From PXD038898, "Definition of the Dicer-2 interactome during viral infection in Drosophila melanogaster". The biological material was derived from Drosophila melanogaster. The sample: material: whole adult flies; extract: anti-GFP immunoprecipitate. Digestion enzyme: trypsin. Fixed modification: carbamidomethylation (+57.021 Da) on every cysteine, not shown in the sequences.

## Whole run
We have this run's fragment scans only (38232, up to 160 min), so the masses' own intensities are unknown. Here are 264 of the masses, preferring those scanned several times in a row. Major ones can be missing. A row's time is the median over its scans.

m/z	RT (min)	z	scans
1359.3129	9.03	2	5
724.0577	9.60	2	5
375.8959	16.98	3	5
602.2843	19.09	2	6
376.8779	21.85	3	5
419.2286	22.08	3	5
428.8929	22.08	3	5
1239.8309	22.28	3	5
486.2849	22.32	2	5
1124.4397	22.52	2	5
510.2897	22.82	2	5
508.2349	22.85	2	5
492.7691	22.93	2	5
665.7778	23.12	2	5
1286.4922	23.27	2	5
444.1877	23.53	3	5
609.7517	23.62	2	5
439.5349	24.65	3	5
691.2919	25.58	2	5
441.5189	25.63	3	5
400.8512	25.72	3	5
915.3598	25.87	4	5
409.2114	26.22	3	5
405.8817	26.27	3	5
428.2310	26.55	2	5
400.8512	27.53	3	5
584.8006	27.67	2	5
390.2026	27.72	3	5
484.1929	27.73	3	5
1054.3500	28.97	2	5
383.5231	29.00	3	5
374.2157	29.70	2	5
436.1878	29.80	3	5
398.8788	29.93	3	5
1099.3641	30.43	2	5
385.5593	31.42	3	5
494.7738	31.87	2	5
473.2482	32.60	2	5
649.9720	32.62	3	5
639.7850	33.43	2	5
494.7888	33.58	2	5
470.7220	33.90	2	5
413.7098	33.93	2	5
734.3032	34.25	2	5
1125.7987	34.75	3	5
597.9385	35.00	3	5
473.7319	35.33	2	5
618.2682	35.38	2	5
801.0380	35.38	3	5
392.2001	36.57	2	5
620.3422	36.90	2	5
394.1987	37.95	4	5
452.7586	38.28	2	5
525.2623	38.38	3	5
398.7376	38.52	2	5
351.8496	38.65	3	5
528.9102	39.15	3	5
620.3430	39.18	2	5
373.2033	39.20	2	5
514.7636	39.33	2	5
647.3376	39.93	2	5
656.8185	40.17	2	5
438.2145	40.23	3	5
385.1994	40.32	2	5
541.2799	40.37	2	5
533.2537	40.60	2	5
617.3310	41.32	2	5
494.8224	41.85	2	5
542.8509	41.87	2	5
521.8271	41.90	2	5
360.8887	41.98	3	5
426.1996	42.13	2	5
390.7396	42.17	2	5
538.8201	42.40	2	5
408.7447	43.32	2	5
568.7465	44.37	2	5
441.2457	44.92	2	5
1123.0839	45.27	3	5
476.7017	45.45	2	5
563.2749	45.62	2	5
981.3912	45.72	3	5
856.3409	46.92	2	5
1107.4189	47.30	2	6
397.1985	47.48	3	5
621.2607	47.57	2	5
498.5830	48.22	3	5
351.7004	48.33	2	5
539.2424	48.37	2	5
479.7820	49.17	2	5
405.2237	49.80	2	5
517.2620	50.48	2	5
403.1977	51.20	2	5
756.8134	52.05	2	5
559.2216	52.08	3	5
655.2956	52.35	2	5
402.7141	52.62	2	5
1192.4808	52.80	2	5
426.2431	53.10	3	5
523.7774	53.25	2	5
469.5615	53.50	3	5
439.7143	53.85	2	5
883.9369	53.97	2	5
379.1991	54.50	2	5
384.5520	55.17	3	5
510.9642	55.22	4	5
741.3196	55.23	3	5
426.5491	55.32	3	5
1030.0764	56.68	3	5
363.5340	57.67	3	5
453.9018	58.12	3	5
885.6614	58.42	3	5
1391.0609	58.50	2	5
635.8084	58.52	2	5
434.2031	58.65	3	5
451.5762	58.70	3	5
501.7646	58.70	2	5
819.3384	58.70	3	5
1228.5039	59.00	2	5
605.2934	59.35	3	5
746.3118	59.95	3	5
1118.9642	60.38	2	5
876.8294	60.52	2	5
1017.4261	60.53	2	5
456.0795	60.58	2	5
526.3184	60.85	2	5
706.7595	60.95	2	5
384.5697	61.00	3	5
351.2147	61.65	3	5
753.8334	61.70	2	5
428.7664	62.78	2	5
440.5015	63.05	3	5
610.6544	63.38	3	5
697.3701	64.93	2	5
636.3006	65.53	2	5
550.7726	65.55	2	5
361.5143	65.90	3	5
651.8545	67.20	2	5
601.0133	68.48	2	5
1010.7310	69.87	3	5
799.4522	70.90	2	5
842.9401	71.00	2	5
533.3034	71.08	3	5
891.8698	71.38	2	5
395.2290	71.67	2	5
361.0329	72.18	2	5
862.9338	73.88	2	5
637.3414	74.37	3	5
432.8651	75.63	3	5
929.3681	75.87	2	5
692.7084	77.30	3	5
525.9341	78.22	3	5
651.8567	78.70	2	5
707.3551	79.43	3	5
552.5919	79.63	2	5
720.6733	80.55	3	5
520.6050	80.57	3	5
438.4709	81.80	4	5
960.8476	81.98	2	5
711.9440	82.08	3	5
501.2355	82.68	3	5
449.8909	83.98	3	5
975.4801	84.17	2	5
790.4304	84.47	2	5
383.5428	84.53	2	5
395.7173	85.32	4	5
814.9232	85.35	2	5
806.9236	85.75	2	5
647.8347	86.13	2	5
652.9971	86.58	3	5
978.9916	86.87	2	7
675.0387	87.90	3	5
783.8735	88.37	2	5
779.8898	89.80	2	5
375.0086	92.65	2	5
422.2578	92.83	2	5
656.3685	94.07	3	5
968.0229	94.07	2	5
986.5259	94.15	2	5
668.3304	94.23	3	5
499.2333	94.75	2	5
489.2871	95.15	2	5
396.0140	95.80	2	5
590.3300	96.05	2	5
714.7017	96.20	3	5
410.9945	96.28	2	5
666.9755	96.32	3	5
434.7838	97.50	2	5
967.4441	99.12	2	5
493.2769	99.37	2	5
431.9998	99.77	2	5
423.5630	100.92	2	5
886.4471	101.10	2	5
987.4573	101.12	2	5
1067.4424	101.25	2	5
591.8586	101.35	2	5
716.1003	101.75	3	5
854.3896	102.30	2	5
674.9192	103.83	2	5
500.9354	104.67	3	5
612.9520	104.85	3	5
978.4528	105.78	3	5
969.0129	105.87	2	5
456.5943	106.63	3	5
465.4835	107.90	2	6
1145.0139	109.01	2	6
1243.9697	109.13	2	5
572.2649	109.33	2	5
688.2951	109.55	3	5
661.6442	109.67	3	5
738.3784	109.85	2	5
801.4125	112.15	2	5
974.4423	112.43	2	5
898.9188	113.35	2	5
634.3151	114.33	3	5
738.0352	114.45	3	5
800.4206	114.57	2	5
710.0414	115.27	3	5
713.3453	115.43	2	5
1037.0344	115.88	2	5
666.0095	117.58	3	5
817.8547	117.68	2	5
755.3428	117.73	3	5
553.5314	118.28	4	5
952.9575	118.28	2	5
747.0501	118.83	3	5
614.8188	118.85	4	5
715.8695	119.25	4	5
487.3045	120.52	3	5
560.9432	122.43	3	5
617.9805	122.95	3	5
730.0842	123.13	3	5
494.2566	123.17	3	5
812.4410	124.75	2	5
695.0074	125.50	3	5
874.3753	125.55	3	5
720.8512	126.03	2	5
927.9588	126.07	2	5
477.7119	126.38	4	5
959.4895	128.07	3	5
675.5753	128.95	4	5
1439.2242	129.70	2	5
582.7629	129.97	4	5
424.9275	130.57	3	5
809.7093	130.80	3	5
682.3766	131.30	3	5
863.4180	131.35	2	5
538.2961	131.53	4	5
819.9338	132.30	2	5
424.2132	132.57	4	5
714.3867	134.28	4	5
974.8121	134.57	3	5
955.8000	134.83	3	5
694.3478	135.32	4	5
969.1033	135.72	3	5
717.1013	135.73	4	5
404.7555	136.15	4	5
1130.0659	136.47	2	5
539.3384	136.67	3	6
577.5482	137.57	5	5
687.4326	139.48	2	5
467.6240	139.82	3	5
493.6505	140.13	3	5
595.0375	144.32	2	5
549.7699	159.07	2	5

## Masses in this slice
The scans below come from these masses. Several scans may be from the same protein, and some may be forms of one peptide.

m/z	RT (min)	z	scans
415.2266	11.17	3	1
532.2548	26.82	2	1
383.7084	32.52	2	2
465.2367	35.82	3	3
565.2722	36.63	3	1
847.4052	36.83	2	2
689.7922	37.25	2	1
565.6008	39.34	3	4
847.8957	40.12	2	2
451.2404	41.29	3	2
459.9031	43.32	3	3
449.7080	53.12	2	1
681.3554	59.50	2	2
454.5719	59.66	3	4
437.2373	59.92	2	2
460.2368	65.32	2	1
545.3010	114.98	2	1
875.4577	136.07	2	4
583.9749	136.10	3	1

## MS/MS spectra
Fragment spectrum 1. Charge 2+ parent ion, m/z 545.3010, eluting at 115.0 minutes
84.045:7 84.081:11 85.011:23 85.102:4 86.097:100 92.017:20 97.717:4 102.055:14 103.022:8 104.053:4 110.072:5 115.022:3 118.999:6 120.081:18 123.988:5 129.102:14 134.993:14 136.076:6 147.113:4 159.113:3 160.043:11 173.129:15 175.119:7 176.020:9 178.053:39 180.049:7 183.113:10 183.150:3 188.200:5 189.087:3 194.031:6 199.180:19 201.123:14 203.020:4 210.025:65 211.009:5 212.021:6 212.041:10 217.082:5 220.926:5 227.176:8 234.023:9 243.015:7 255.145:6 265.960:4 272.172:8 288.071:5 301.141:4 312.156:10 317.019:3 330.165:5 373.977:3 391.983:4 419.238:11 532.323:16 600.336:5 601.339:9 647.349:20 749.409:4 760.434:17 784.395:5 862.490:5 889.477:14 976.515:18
Ranking:
* LSELDIFPR | almost certain, 99%
From: GEO10744p1 (Ilp8, Q4V5V6)
Ions assigned:
* 84.05 = imm(E-H2O)
* 86.10 = imm(L/I)
* 102.06 = imm(E)
* 120.08 = imm(F)
* 173.13 = a(2)
* 175.12 = y(1)
* 183.11 = b(2)-H2O
* 189.09 = internal SE-CO
* 201.12 = b(2)
* 217.08 = internal SE
* 255.15 = y(2)-NH3
* 272.17 = y(2)
* 312.16 = b(3)-H2O
* 330.17 = b(3)
* 419.24 = y(3)
* 532.32 = y(4)
* 647.35 = y(5)
* 760.43 = y(6)
* 889.48 = y(7)
* 976.52 = y(8)

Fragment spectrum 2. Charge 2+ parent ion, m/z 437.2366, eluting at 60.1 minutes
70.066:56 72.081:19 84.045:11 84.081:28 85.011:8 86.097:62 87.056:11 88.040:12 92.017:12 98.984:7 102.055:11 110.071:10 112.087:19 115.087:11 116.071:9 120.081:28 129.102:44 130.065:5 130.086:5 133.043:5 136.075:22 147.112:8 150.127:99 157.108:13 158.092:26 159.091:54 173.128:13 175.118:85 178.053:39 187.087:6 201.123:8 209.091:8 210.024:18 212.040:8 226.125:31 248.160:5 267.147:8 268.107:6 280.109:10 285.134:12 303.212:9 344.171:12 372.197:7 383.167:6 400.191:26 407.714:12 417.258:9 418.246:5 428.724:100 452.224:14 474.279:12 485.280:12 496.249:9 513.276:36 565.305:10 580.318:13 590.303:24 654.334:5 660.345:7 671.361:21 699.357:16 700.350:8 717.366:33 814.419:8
Ranking:
* RGGELWR | almost certain, 99%
From: High mobility group protein Z (HmgZ, Q06943) (or a close relative)
Ions assigned:
* 84.05 = imm(E-H2O)
* 86.10 = imm(L/I)
* 102.06 = imm(E)
* 112.09 = imm(R-NH3)
* 157.11 = y(1)-H2O
* 158.09 = y(1)-NH3
* 159.09 = imm(W)
* 175.12 = y(1)
* 344.17 = y(2)-NH3
* 372.20 = a(4)
* 383.17 = b(4)-NH3
* 400.19 = b(4)
* 428.72 = prec-NH3²⁺
* 474.28 = y(3)
* 485.28 = a(5)
* 496.25 = b(5)-NH3
* 513.28 = b(5)
* 660.35 = y(5)
* 671.36 = a(6)
* 699.36 = b(6)
* 717.37 = y(6)

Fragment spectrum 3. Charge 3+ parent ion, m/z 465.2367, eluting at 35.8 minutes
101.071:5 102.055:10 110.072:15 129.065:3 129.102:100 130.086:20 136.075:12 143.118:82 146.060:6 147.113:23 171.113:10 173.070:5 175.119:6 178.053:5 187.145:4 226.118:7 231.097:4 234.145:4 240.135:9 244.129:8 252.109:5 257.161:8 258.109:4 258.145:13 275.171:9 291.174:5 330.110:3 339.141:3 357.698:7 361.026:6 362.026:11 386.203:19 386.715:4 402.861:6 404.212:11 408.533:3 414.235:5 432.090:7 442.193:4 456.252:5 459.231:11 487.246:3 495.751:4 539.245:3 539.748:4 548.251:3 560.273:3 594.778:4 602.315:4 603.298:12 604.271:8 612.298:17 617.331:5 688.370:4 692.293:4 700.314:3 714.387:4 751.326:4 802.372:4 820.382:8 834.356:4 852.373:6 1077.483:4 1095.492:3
Ranking:
* GLKDKTEW(diox)EQK | highly likely, 90%
From: High mobility group protein Z (HmgZ, Q06943)
Ions assigned:
* 101.07 = imm(Q)
* 102.06 = imm(E)
* 129.10 = y(1)-H2O
* 130.09 = y(1)-NH3
* 143.12 = a(2)
* 147.11 = y(1)
* 171.11 = b(2)
* 231.10 = internal TE
* 244.13 = internal KD
* 257.16 = y(2)-H2O
* 258.11 = internal EQ
* 258.15 = y(2)-NH3
* 275.17 = y(2)
* 386.20 = y(3)-H2O
* 386.72 = b(7)²⁺
* 404.21 = y(3)
* 408.53 = y(9)³⁺
* 414.24 = b(4)
* 459.23 = prec-H2O³⁺
* 495.75 = b(8)²⁺
* 539.25 = y(8)-H2O²⁺
* 539.75 = y(8)-H2O²⁺ 13C
* 548.25 = y(8)²⁺
* 560.27 = b(9)²⁺
* 603.30 = y(9)-H2O²⁺
* 604.27 = y(4)-H2O
* 612.30 = y(9)²⁺
* 751.33 = y(5)
* 834.36 = y(6)-H2O
* 852.37 = y(6)
* 1077.48 = y(8)-H2O
* 1095.49 = y(8)

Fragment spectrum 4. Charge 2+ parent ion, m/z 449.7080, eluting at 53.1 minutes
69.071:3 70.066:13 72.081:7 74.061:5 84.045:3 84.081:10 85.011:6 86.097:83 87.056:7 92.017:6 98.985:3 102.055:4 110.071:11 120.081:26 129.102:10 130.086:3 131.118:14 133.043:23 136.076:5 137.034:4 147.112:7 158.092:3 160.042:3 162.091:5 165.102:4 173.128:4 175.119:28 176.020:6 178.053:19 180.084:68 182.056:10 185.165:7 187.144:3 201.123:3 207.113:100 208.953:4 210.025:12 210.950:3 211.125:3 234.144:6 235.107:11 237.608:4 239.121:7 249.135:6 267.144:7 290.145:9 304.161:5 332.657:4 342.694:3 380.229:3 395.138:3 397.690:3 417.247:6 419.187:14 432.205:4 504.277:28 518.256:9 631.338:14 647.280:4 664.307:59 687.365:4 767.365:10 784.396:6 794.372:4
Ranking:
* SFCSLER | highly likely, 95%
From: GEO10744p1 (Ilp8, Q4V5V6)
Ions assigned:
* 84.05 = imm(E-H2O)
* 86.10 = imm(L/I)
* 102.06 = imm(E)
* 120.08 = imm(F)
* 133.04 = imm(C(cam))
* 158.09 = y(1)-NH3
* 173.13 = internal SL-CO
* 175.12 = y(1)
* 201.12 = internal SL
* 207.11 = a(2)
* 235.11 = b(2)
* 304.16 = y(2)
* 332.66 = y(5)²⁺
* 395.14 = b(3)
* 417.25 = y(3)
* 504.28 = y(4)
* 647.28 = y(5)-NH3
* 664.31 = y(5)

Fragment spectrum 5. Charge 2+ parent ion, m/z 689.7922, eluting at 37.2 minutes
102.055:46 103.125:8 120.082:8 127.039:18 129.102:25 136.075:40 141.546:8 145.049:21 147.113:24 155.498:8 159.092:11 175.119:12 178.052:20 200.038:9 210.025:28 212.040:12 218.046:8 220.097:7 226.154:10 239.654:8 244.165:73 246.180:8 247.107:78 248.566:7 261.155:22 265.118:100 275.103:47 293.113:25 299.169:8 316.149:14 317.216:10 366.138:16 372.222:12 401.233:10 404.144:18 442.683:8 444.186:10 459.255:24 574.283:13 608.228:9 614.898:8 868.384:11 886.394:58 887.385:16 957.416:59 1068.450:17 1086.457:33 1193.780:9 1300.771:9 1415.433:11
Ranking:
* EYEAN(-nh3)GGTDSGAPK | more likely than not, 70%
From: High mobility group protein Z (HmgZ, Q06943), if the peptide is right
Ions assigned:
* 102.06 = a(1)
* 129.10 = y(1)-H2O
* 136.08 = imm(Y)
* 147.11 = y(1)
* 226.15 = y(2)-H2O
* 244.17 = y(2)
* 265.12 = a(2)
* 275.10 = b(2)-H2O
* 293.11 = b(2)
* 372.22 = y(4)
* 404.14 = b(3)-H2O
* 459.26 = y(5)
* 574.28 = y(6)
* 868.38 = y(10)-H2O
* 886.39 = y(10)
* 957.42 = y(11)
* 1068.45 = y(12)-H2O
* 1086.46 = y(12)

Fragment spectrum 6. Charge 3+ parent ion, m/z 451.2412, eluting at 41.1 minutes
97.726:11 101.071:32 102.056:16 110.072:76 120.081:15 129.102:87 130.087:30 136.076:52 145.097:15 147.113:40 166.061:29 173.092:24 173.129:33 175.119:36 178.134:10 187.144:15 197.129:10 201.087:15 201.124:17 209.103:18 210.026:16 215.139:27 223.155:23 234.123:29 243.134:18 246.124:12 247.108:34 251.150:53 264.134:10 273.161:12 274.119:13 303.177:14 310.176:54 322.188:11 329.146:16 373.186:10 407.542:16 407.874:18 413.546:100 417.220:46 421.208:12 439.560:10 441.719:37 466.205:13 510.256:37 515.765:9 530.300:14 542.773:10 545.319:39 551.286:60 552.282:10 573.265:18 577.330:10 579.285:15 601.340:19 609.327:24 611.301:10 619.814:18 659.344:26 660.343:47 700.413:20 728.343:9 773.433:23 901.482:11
Ranking:
* LHAEQLDKNQR | almost certain, 99%
From: IGF-II mRNA-binding protein, isoform K (Imp, Q0KHU2)
Ions assigned:
* 101.07 = imm(Q)
* 102.06 = imm(E)
* 110.07 = imm(H)
* 175.12 = y(1)
* 223.16 = a(2)
* 251.15 = b(2)
* 273.16 = y(4)²⁺
* 303.18 = y(2)
* 322.19 = b(3)
* 329.15 = internal AEQ
* 413.55 = y(10)³⁺
* 417.22 = y(3)
* 466.21 = internal HAEQ
* 515.77 = y(8)²⁺
* 542.77 = y(9)-NH3²⁺
* 545.32 = y(4)
* 551.29 = y(9)²⁺
* 579.29 = b(5)
* 611.30 = y(10)-NH3²⁺
* 619.81 = y(10)²⁺
* 660.34 = y(5)
* 773.43 = y(6)
* 901.48 = y(7)

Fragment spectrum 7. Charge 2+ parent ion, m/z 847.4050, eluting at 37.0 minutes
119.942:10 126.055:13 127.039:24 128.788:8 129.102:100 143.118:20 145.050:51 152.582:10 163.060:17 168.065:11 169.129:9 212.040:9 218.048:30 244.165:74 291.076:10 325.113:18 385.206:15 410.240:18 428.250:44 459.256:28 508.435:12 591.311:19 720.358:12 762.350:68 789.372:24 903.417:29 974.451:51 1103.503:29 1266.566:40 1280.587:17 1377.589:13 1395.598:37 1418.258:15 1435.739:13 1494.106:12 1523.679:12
Ranking:
* AVKEYEANGGTDSGAPK | almost certain, 99%
From: High mobility group protein Z (HmgZ, Q06943)
Ions assigned:
* 129.10 = y(1)-H2O
* 143.12 = a(2)
* 244.17 = y(2)
* 410.24 = b(4)-H2O
* 428.25 = b(4)
* 459.26 = y(5)
* 591.31 = b(5)
* 720.36 = b(6)
* 762.35 = y(15)²⁺
* 789.37 = y(9)
* 903.42 = y(10)
* 974.45 = y(11)
* 1103.50 = y(12)
* 1266.57 = y(13)
* 1377.59 = y(14)-H2O
* 1395.60 = y(14)
* 1523.68 = y(15)

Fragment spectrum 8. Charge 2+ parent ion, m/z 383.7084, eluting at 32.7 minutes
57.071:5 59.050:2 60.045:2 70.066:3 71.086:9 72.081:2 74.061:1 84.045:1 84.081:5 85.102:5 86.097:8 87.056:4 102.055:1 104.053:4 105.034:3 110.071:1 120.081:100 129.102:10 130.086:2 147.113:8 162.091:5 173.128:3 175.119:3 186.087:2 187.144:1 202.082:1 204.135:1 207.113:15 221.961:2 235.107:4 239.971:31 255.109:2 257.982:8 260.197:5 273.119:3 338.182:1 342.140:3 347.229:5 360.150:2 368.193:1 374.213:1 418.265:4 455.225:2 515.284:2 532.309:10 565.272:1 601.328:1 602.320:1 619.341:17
Ranking:
* FSNASLK | almost certain, 99%
From: IGF-II mRNA-binding protein, isoform K (Imp, Q0KHU2)
Ions assigned:
* 60.05 = imm(S)
* 84.08 = imm(K-NH3)
* 86.10 = imm(L/I)
* 87.06 = imm(N)
* 120.08 = imm(F)
* 129.10 = y(1)-H2O
* 130.09 = y(1)-NH3
* 147.11 = y(1)
* 186.09 = internal NA
* 202.08 = internal SN
* 207.11 = a(2)
* 235.11 = b(2)
* 255.11 = internal SNA-H2O
* 260.20 = y(2)
* 273.12 = internal SNA
* 347.23 = y(3)
* 360.15 = internal SNAS
* 418.27 = y(4)
* 515.28 = y(5)-NH3
* 532.31 = y(5)
* 601.33 = y(6)-H2O
* 602.32 = y(6)-NH3
* 619.34 = y(6)

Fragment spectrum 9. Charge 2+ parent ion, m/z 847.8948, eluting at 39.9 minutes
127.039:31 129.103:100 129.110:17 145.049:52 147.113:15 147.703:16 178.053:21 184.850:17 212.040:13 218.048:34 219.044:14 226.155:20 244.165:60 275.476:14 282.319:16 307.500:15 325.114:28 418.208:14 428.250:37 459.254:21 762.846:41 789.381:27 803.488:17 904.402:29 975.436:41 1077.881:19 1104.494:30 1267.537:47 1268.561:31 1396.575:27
Relative to scan 7, this peptide measures about 0.98 Da heavier. Shared peaks include scan 7's b(4), y(2), y(5) and y(9). Moved by the same mass: scan 7's y(10) to 904.40, y(11) to 975.44, y(12) to 1104.49, y(13) to 1267.54, y(14) to 1396.58.
Ranking:
* AVKEYEAN(deam)GGTDSGAPK | almost certain, 98%
From: High mobility group protein Z (HmgZ, Q06943)
Ions assigned:
* 129.10 = y(1)-H2O
* 147.11 = y(1)
* 226.16 = y(2)-H2O
* 244.17 = y(2)
* 428.25 = b(4)
* 459.25 = y(5)
* 762.85 = y(15)²⁺
* 789.38 = y(9)
* 904.40 = y(10)
* 975.44 = y(11)
* 1104.49 = y(12)
* 1267.54 = y(13)
* 1396.58 = y(14)

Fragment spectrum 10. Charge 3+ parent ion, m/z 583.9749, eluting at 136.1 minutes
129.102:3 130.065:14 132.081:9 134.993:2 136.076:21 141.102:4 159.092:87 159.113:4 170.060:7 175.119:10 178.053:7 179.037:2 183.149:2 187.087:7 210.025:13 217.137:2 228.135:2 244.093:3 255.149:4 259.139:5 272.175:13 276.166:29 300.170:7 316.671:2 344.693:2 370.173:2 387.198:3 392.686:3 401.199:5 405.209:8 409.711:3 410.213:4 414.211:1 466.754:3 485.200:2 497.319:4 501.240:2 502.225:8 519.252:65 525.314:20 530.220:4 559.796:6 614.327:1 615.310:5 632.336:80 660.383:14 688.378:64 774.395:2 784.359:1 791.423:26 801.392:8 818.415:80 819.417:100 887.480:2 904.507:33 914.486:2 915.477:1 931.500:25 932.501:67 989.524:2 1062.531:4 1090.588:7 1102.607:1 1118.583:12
Ranking:
* RPLSAYMLWLNETR | almost certain, 99%
From: High mobility group protein Z (HmgZ, Q06943)
Ions assigned:
* 136.08 = imm(Y)
* 159.09 = imm(W)
* 175.12 = y(1)
* 228.14 = internal LN
* 244.09 = internal NE
* 259.14 = y(2)-NH3
* 272.18 = internal LW-CO
* 276.17 = y(2)
* 300.17 = internal LW
* 316.67 = y(5)²⁺
* 344.69 = b(6)²⁺
* 387.20 = y(3)-H2O
* 401.20 = y(6)-NH3²⁺
* 405.21 = y(3)
* 409.71 = y(6)²⁺
* 410.21 = b(7)²⁺
* 414.21 = internal WLN
* 466.75 = b(8)²⁺
* 497.32 = a(5)
* 501.24 = y(4)-H2O
* 502.23 = y(4)-NH3
* 519.25 = y(4)
* 525.31 = b(5)
* 559.80 = b(9)²⁺
* 614.33 = y(5)-H2O
* 615.31 = y(5)-NH3
* 632.34 = y(5)
* 660.38 = a(6)
* 688.38 = b(6)
* 791.42 = a(7)
* 818.42 = y(6)
* 819.42 = b(7)
* 904.51 = a(8)
* 914.49 = b(8)-H2O
* 915.48 = b(8)-NH3
* 931.50 = y(7)
* 932.50 = b(8)
* 1062.53 = y(8)
* 1090.59 = a(9)
* 1118.58 = b(9)

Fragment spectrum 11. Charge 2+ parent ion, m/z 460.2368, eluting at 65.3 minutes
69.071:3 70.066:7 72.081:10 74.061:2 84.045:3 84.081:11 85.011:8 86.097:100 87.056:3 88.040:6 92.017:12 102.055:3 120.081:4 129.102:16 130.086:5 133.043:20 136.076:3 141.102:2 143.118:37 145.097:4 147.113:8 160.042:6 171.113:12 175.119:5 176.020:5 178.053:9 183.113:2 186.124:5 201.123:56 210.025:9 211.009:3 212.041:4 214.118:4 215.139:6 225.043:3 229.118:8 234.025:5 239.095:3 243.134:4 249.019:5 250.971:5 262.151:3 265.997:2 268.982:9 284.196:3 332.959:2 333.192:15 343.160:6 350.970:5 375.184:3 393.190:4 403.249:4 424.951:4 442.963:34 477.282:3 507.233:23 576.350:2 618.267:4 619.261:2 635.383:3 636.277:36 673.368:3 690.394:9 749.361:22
Ranking:
* GLIENMSR | almost certain, 99%
From: IGF-II mRNA-binding protein, isoform K (Imp, Q0KHU2)
Ions assigned:
* 84.05 = imm(E-H2O)
* 86.10 = imm(L/I)
* 87.06 = imm(N)
* 102.06 = imm(E)
* 143.12 = a(2)
* 171.11 = b(2)
* 175.12 = y(1)
* 215.14 = internal IE-CO
* 243.13 = internal IE
* 262.15 = y(2)
* 284.20 = b(3)
* 375.18 = y(6)²⁺
* 393.19 = y(3)
* 507.23 = y(4)
* 618.27 = y(5)-H2O
* 636.28 = y(5)
* 749.36 = y(6)

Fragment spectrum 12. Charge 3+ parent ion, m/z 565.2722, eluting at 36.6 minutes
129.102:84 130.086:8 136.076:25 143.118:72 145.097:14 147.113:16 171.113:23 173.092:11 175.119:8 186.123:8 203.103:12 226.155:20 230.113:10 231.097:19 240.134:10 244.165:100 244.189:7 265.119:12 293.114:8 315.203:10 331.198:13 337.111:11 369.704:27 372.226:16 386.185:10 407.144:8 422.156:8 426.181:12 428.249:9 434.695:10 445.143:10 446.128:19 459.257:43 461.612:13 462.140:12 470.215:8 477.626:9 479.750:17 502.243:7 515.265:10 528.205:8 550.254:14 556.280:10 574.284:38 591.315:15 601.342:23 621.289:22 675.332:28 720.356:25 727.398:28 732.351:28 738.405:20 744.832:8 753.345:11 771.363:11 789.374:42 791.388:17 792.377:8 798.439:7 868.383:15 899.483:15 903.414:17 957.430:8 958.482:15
The same neutral mass as scan 7, in a different charge state and at about the same time. Recurring here: scan 7's b(4), b(5), b(6), y(2), y(5), y(9) and y(10).
Ranking:
* AVKEYEANGGTDSGAPK | almost certain, 99%
From: High mobility group protein Z (HmgZ, Q06943)
Ions assigned:
* 129.10 = y(1)-H2O
* 130.09 = y(1)-NH3
* 136.08 = imm(Y)
* 143.12 = a(2)
* 147.11 = y(1)
* 171.11 = b(2)
* 226.16 = y(2)-H2O
* 244.17 = y(2)
* 265.12 = internal EY-CO
* 293.11 = internal EY
* 315.20 = y(3)
* 372.23 = y(4)
* 386.19 = y(9)-H2O²⁺
* 422.16 = internal EYE
* 428.25 = b(4)
* 459.26 = y(5)
* 550.25 = internal KEYE
* 556.28 = y(6)-H2O
* 574.28 = y(6)
* 591.32 = b(5)
* 675.33 = y(7)
* 720.36 = b(6)
* 732.35 = y(8)
* 753.35 = y(15)-H2O²⁺
* 771.36 = y(9)-H2O
* 789.37 = y(9)
* 791.39 = b(7)
* 903.41 = y(10)
* 957.43 = y(11)-NH3

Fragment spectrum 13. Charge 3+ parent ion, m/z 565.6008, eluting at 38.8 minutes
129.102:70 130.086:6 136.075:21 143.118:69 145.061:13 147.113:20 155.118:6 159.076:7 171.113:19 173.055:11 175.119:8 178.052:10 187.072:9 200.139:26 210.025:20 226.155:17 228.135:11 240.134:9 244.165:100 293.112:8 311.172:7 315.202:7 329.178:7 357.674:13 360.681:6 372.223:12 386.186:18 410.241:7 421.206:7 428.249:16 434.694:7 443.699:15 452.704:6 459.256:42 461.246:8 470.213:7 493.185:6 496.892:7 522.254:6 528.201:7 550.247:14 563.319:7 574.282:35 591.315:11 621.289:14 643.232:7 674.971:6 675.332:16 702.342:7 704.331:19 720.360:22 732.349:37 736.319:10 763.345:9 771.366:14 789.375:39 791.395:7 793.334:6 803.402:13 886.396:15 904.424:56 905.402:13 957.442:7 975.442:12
The same neutral mass as scan 9, in a different charge state. Recurring here: that scan's b(4), y(1), y(2), y(5), y(9) and y(11).
Ranking:
* AVKEYEAN(deam)GGTDSGAPK | almost certain, 99%
From: High mobility group protein Z (HmgZ, Q06943)
Ions assigned:
* 129.10 = y(1)-H2O
* 130.09 = y(1)-NH3
* 136.08 = imm(Y)
* 143.12 = a(2)
* 145.06 = internal SG
* 147.11 = y(1)
* 159.08 = internal GT
* 171.11 = b(2)
* 173.06 = internal N(deam)G
* 187.07 = internal AN(deam)
* 226.16 = y(2)-H2O
* 244.17 = y(2)
* 293.11 = internal EY
* 315.20 = y(3)
* 357.67 = y(8)-H2O²⁺
* 360.68 = b(6)²⁺
* 372.22 = y(4)
* 386.19 = y(9)-H2O²⁺
* 410.24 = b(4)-H2O
* 421.21 = internal KEY
* 428.25 = b(4)
* 443.70 = y(10)-H2O²⁺
* 452.70 = y(10)²⁺
* 459.26 = y(5)
* 550.25 = internal KEYE
* 563.32 = a(5)
* 574.28 = y(6)
* 591.32 = b(5)
* 675.33 = y(7)
* 702.34 = b(6)-H2O
* 720.36 = b(6)
* 732.35 = y(8)
* 771.37 = y(9)-H2O
* 789.38 = y(9)
* 791.40 = b(7)
* 886.40 = y(10)-H2O
* 975.44 = y(11)

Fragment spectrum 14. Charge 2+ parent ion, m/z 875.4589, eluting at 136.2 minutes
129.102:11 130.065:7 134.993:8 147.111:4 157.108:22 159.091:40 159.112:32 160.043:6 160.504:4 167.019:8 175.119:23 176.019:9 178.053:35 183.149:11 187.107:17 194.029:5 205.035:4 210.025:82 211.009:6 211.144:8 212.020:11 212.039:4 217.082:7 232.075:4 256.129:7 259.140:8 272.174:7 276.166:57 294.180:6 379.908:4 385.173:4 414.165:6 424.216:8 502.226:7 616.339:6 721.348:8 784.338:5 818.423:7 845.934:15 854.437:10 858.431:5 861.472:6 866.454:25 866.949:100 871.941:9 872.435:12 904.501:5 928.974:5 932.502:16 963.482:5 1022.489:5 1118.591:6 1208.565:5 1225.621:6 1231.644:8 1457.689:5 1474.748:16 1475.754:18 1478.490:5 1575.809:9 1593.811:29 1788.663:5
The same neutral mass as scan 10, at another charge and at about the same time. Shared peaks include that scan's b(8), b(9), y(1), y(2) and y(6).
Ranking:
* RPLSAYMLWLNETR | almost certain, 99%
From: High mobility group protein Z (HmgZ, Q06943)
Ions assigned:
* 157.11 = y(1)-H2O
* 159.09 = imm(W)
* 175.12 = y(1)
* 183.15 = internal PL-CO
* 211.14 = internal PL
* 259.14 = y(2)-NH3
* 276.17 = y(2)
* 502.23 = y(4)-NH3
* 616.34 = b(10)²⁺
* 818.42 = y(6)
* 866.45 = prec-H2O²⁺
* 866.95 = prec-NH3²⁺
* 932.50 = b(8)
* 1118.59 = b(9)
* 1208.57 = y(9)-NH3
* 1225.62 = y(9)
* 1231.64 = b(10)
* 1474.75 = b(12)
* 1475.75 = b(12) 13C
* 1575.81 = b(13)
* 1593.81 = y(13)

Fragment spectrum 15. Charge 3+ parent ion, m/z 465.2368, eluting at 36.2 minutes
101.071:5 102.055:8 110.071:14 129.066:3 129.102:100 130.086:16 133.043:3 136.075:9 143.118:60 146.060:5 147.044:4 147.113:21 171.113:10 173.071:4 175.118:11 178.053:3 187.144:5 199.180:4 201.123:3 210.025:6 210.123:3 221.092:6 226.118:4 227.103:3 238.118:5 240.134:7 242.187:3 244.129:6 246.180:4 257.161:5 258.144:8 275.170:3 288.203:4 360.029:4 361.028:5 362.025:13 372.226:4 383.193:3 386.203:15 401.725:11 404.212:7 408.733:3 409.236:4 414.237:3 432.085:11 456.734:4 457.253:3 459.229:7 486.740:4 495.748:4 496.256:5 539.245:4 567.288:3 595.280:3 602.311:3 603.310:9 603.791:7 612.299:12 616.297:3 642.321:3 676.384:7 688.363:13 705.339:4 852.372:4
Same precursor as scan 3 and at about the same time. Shared peaks include that scan's b(2), b(4), b(8)²⁺, y(1), y(2), y(3), y(6) and y(9)²⁺.
Ranking:
* GLKDKTEW(diox)EQK | highly likely, 85%
From: High mobility group protein Z (HmgZ, Q06943)
Ions assigned:
* 101.07 = imm(Q)
* 102.06 = imm(E)
* 129.10 = y(1)-H2O
* 130.09 = y(1)-NH3
* 143.12 = a(2)
* 147.11 = y(1)
* 171.11 = b(2)
* 257.16 = y(2)-H2O
* 258.14 = y(2)-NH3
* 275.17 = y(2)
* 372.23 = internal KDK
* 386.20 = y(3)-H2O
* 404.21 = y(3)
* 414.24 = b(4)
* 459.23 = prec-H2O³⁺
* 486.74 = b(8)-H2O²⁺
* 495.75 = b(8)²⁺
* 539.25 = y(8)-H2O²⁺
* 612.30 = y(9)²⁺
* 852.37 = y(6)

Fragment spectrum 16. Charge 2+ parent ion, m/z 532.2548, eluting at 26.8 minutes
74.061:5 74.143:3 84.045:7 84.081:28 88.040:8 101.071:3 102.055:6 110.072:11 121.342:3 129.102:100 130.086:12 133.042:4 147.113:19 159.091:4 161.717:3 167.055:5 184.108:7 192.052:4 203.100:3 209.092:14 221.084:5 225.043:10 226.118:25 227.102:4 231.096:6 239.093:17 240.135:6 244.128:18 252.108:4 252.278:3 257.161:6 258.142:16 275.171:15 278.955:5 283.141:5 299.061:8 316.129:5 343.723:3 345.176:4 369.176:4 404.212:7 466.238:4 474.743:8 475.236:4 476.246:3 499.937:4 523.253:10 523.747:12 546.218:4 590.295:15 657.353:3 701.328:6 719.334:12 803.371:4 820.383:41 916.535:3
Relative to scan 3, this peptide measures about 330.19 Da lighter. The peaks in common include that scan's y(1), y(2) and y(3).
Ranking:
* DKTEWEQK | almost certain, 99%
From: High mobility group protein Z (HmgZ, Q06943)
Ions assigned:
* 74.06 = imm(T)
* 84.05 = imm(E-H2O)
* 84.08 = imm(K-NH3)
* 88.04 = a(1)
* 101.07 = imm(Q)
* 102.06 = imm(E)
* 129.10 = y(1)-H2O
* 130.09 = y(1)-NH3
* 147.11 = y(1)
* 159.09 = imm(W)
* 226.12 = b(2)-H2O
* 227.10 = b(2)-NH3
* 231.10 = internal TE
* 244.13 = b(2)
* 257.16 = y(2)-H2O
* 258.14 = y(2)-NH3
* 275.17 = y(2)
* 316.13 = internal EW
* 345.18 = b(3)
* 404.21 = y(3)
* 474.74 = y(7)²⁺
* 523.25 = prec-H2O²⁺
* 523.75 = prec-NH3²⁺
* 546.22 = internal TEWE
* 590.30 = y(4)
* 701.33 = y(5)-H2O
* 719.33 = y(5)
* 820.38 = y(6)

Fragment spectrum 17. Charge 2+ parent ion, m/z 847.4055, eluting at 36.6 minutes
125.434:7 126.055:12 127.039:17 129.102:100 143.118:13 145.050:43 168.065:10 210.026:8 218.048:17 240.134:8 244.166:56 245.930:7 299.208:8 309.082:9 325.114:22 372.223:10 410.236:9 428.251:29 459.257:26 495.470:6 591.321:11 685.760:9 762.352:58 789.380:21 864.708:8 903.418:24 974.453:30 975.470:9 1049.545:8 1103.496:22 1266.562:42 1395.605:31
The same precursor as scan 7 and at about the same time. The peaks in common include scan 7's y(5), y(9), y(10), y(11), y(12), y(13), y(14) and y(15)²⁺.
Ranking:
* AVKEYEANGGTDSGAPK | almost certain, 99%
From: High mobility group protein Z (HmgZ, Q06943)
Ions assigned:
* 129.10 = y(1)-H2O
* 143.12 = a(2)
* 244.17 = y(2)
* 299.21 = b(3)
* 372.22 = y(4)
* 410.24 = b(4)-H2O
* 428.25 = b(4)
* 459.26 = y(5)
* 591.32 = b(5)
* 762.35 = y(15)²⁺
* 789.38 = y(9)
* 903.42 = y(10)
* 974.45 = y(11)
* 1103.50 = y(12)
* 1266.56 = y(13)
* 1395.61 = y(14)

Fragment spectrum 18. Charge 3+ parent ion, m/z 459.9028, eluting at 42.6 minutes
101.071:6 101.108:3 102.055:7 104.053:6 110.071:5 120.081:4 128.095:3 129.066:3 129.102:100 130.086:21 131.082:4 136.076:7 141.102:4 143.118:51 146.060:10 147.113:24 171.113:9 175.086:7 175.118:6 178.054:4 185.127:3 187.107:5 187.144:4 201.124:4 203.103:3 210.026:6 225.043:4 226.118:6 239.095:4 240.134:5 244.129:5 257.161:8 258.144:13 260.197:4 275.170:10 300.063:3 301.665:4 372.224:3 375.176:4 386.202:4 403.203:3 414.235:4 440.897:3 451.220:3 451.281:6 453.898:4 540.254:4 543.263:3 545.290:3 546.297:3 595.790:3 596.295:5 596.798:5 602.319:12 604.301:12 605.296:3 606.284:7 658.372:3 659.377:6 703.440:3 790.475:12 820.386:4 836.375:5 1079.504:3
Ranking:
* GLKDKTEW(ox)EQK | about even, 40%
From: High mobility group protein Z (HmgZ, Q06943), if the peptide is right
Ions assigned:
* 101.07 = imm(Q)
* 101.11 = imm(K)
* 102.06 = imm(E)
* 129.10 = y(1)-H2O
* 130.09 = y(1)-NH3
* 141.10 = b(3)-H2O²⁺
* 143.12 = a(2)
* 147.11 = y(1)
* 171.11 = b(2)
* 257.16 = y(2)-H2O
* 258.14 = y(2)-NH3
* 275.17 = y(2)
* 372.22 = internal KDK
* 386.20 = y(3)-H2O
* 403.20 = y(9)³⁺
* 414.24 = b(4)
* 440.90 = y(10)³⁺
* 453.90 = prec-H2O³⁺
* 540.25 = y(8)²⁺
* 543.26 = b(9)-H2O²⁺
* 595.79 = y(9)-NH3²⁺
* 604.30 = y(9)²⁺
* 606.28 = y(4)
* 836.38 = y(6)
* 1079.50 = y(8)

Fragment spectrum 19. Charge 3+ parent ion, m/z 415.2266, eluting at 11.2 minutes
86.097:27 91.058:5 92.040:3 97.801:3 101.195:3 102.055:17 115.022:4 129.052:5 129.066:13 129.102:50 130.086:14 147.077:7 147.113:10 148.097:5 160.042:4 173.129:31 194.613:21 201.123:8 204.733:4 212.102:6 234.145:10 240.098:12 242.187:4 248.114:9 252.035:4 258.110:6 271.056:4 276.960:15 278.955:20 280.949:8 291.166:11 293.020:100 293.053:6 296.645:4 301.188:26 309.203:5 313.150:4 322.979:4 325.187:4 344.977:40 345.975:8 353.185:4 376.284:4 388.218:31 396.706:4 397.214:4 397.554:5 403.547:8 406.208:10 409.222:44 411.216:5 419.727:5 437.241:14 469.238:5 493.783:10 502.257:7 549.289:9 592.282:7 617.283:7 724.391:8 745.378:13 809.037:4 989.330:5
Ranking:
* EQIKKDNPGSK | almost certain, 99%
From: High mobility group protein Z (HmgZ, Q06943)
Ions assigned:
* 86.10 = imm(L/I)
* 102.06 = a(1)
* 129.10 = y(1)-H2O
* 130.09 = y(1)-NH3
* 147.11 = y(1)
* 194.61 = y(4)²⁺
* 234.15 = y(2)
* 240.10 = b(2)-H2O
* 258.11 = b(2)
* 291.17 = y(3)
* 353.19 = b(3)-H2O
* 388.22 = y(4)
* 409.22 = prec-H2O³⁺
* 419.73 = b(7)-H2O²⁺
* 437.24 = y(8)²⁺
* 493.78 = y(9)²⁺
* 502.26 = y(5)
* 549.29 = b(10)²⁺
* 617.28 = y(6)
* 724.39 = b(6)-H2O
* 745.38 = y(7)

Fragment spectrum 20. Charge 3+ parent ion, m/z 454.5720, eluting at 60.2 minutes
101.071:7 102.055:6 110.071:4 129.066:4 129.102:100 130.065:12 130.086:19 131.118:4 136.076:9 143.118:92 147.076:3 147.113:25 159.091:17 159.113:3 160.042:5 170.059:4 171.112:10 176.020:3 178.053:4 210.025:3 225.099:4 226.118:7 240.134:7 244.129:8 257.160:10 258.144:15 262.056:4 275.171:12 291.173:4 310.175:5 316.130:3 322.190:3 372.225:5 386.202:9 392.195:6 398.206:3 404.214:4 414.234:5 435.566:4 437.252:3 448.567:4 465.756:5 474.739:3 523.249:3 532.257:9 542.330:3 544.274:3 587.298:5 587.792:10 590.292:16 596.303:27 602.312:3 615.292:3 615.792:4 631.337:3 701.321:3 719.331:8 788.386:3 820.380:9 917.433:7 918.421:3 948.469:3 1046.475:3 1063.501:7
Against scan 3, this peptide measures about 31.99 Da lighter. The peaks in common include that scan's b(2), b(4), y(1), y(2) and y(3). Moved by the same mass, divided by the ion's charge: that scan's b(9)²⁺ to 544.27, y(5) to 719.33, y(6) to 820.38, y(8) to 1063.50, y(8)²⁺ to 532.26.
Ranking:
* GLKDKTEWEQK | almost certain, 99%
From: High mobility group protein Z (HmgZ, Q06943)
Ions assigned:
* 101.07 = imm(Q)
* 102.06 = imm(E)
* 129.10 = y(1)-H2O
* 130.09 = y(1)-NH3
* 143.12 = a(2)
* 147.11 = y(1)
* 159.09 = imm(W)
* 171.11 = b(2)
* 244.13 = internal KD
* 257.16 = y(2)-H2O
* 258.14 = y(2)-NH3
* 275.17 = y(2)
* 316.13 = internal EW
* 322.19 = b(6)²⁺
* 372.23 = internal KDK
* 386.20 = y(3)-H2O
* 404.21 = y(3)
* 414.23 = b(4)
* 435.57 = y(10)³⁺
* 448.57 = prec-H2O³⁺
* 474.74 = y(7)²⁺
* 523.25 = y(8)-H2O²⁺
* 532.26 = y(8)²⁺
* 542.33 = b(5)
* 544.27 = b(9)²⁺
* 587.30 = y(9)-H2O²⁺
* 587.79 = y(9)-NH3²⁺
* 590.29 = y(4)
* 596.30 = y(9)²⁺
* 701.32 = y(5)-H2O
* 719.33 = y(5)
* 820.38 = y(6)
* 948.47 = y(7)
* 1046.48 = y(8)-NH3
* 1063.50 = y(8)

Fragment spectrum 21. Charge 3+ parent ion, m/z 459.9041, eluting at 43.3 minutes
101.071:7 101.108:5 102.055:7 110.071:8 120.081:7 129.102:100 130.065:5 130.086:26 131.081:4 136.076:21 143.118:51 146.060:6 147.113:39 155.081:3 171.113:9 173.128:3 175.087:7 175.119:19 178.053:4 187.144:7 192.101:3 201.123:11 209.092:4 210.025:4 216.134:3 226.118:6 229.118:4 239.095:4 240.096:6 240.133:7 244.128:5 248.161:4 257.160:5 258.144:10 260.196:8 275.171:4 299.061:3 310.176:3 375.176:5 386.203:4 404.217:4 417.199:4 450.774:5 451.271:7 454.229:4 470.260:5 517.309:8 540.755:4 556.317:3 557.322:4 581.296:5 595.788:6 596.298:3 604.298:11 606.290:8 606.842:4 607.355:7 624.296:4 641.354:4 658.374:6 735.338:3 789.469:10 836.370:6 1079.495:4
Relative to scan 20, this peptide measures about 16.00 Da heavier. Shared peaks include scan 20's b(2), y(1), y(2) and y(3). Moved by the same mass, divided by the ion's charge: that scan's y(4) to 606.29, y(5) to 735.34, y(6) to 836.37, y(8) to 1079.50, y(9)²⁺ to 604.30.
Ranking:
* GLKDKTEW(ox)EQK | highly likely, 90%
From: High mobility group protein Z (HmgZ, Q06943)
Ions assigned:
* 101.07 = imm(Q)
* 101.11 = imm(K)
* 102.06 = imm(E)
* 129.10 = y(1)-H2O
* 130.09 = y(1)-NH3
* 143.12 = a(2)
* 147.11 = y(1)
* 171.11 = b(2)
* 257.16 = y(2)-H2O
* 258.14 = y(2)-NH3
* 275.17 = y(2)
* 386.20 = y(3)-H2O
* 404.22 = y(3)
* 454.23 = prec-NH3³⁺
* 595.79 = y(9)-NH3²⁺
* 604.30 = y(9)²⁺
* 606.29 = y(4)
* 735.34 = y(5)
* 836.37 = y(6)
* 1079.50 = y(8)

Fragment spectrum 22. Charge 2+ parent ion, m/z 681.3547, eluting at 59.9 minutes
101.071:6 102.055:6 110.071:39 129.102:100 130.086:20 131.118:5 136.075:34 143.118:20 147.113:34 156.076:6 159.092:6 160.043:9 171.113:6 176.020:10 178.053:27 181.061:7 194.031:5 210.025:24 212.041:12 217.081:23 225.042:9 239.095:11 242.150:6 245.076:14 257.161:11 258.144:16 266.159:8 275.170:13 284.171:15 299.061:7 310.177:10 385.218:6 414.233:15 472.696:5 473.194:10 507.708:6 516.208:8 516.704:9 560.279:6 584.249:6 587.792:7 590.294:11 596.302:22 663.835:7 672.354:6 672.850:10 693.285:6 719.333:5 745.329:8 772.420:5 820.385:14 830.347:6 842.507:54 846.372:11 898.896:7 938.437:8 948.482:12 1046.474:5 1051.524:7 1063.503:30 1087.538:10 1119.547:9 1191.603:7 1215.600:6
Same neutral mass as scan 20, in a different charge state and at about the same time. Recurring here: that scan's y(1), y(2), y(4), y(5), y(6), y(7), y(8) and y(9)²⁺.
Ranking:
* GLKDKTEWEQK | almost certain, 99%
From: High mobility group protein Z (HmgZ, Q06943)
Ions assigned:
* 101.07 = imm(Q)
* 102.06 = imm(E)
* 129.10 = y(1)-H2O
* 130.09 = y(1)-NH3
* 143.12 = a(2)
* 147.11 = y(1)
* 159.09 = imm(W)
* 171.11 = b(2)
* 257.16 = y(2)-H2O
* 258.14 = y(2)-NH3
* 275.17 = y(2)
* 414.23 = b(4)
* 587.79 = y(9)-NH3²⁺
* 590.29 = y(4)
* 596.30 = y(9)²⁺
* 672.35 = prec-H2O²⁺
* 672.85 = prec-NH3²⁺
* 719.33 = y(5)
* 772.42 = b(7)
* 820.39 = y(6)
* 948.48 = y(7)
* 1046.47 = y(8)-NH3
* 1063.50 = y(8)
* 1087.54 = b(9)
* 1191.60 = y(9)
* 1215.60 = b(10)
Probable second peptide in the scan: DEYERHNSYTCEATHK/3 at m/z 680.62, with b(2) 245.08, y(2) 284.17, y(3) 385.22, b(5) 693.29, y(6) 745.33, b(6) 830.35, y(7) 846.37

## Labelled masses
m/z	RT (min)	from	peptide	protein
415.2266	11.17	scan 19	EQIKKDNPGSK	HmgZ
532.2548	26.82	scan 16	DKTEWEQK	HmgZ
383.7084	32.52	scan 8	FSNASLK	Imp
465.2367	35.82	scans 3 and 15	GLKDKTEW(diox)EQK	HmgZ
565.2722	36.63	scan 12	AVKEYEANGGTDSGAPK	HmgZ
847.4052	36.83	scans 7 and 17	AVKEYEANGGTDSGAPK	HmgZ
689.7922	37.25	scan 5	EYEAN(-nh3)GGTDSGAPK (uncertain)	HmgZ, if the peptide is right
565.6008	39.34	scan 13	AVKEYEAN(deam)GGTDSGAPK	HmgZ
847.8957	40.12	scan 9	AVKEYEAN(deam)GGTDSGAPK	HmgZ
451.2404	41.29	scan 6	LHAEQLDKNQR	Imp
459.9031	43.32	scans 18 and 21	GLKDKTEW(ox)EQK	HmgZ
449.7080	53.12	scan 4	SFCSLER	Ilp8
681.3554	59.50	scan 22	GLKDKTEWEQK	HmgZ
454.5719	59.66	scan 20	GLKDKTEWEQK	HmgZ
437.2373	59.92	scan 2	RGGELWR	HmgZ (or a close relative)
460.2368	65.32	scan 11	GLIENMSR	Imp
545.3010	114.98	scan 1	LSELDIFPR	Ilp8
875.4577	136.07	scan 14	RPLSAYMLWLNETR	HmgZ
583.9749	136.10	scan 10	RPLSAYMLWLNETR	HmgZ

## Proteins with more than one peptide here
- Scans 1 and 4: 2 peptides of GEO10744p1 (Ilp8, Q4V5V6). These scans cover residues 27-33 and 102-110 of its 150 residues.
- Scans 2, 3, 7, 9, 10, 12, 13, 14, 15, 16, 17, 19, 20, 21 and 22: 6 peptides of High mobility group protein Z (HmgZ, Q06943). These scans cover residues 8-32, 39-56 and 67-83 of its 111 residues. 1 of the peptides could also come from a close relative. Scans 5 and 18 may belong here too.
- Scans 6, 8 and 11: 3 peptides of IGF-II mRNA-binding protein, isoform K (Imp, Q0KHU2). These scans cover residues 104-114, 277-284 and 389-395 of its 631 residues.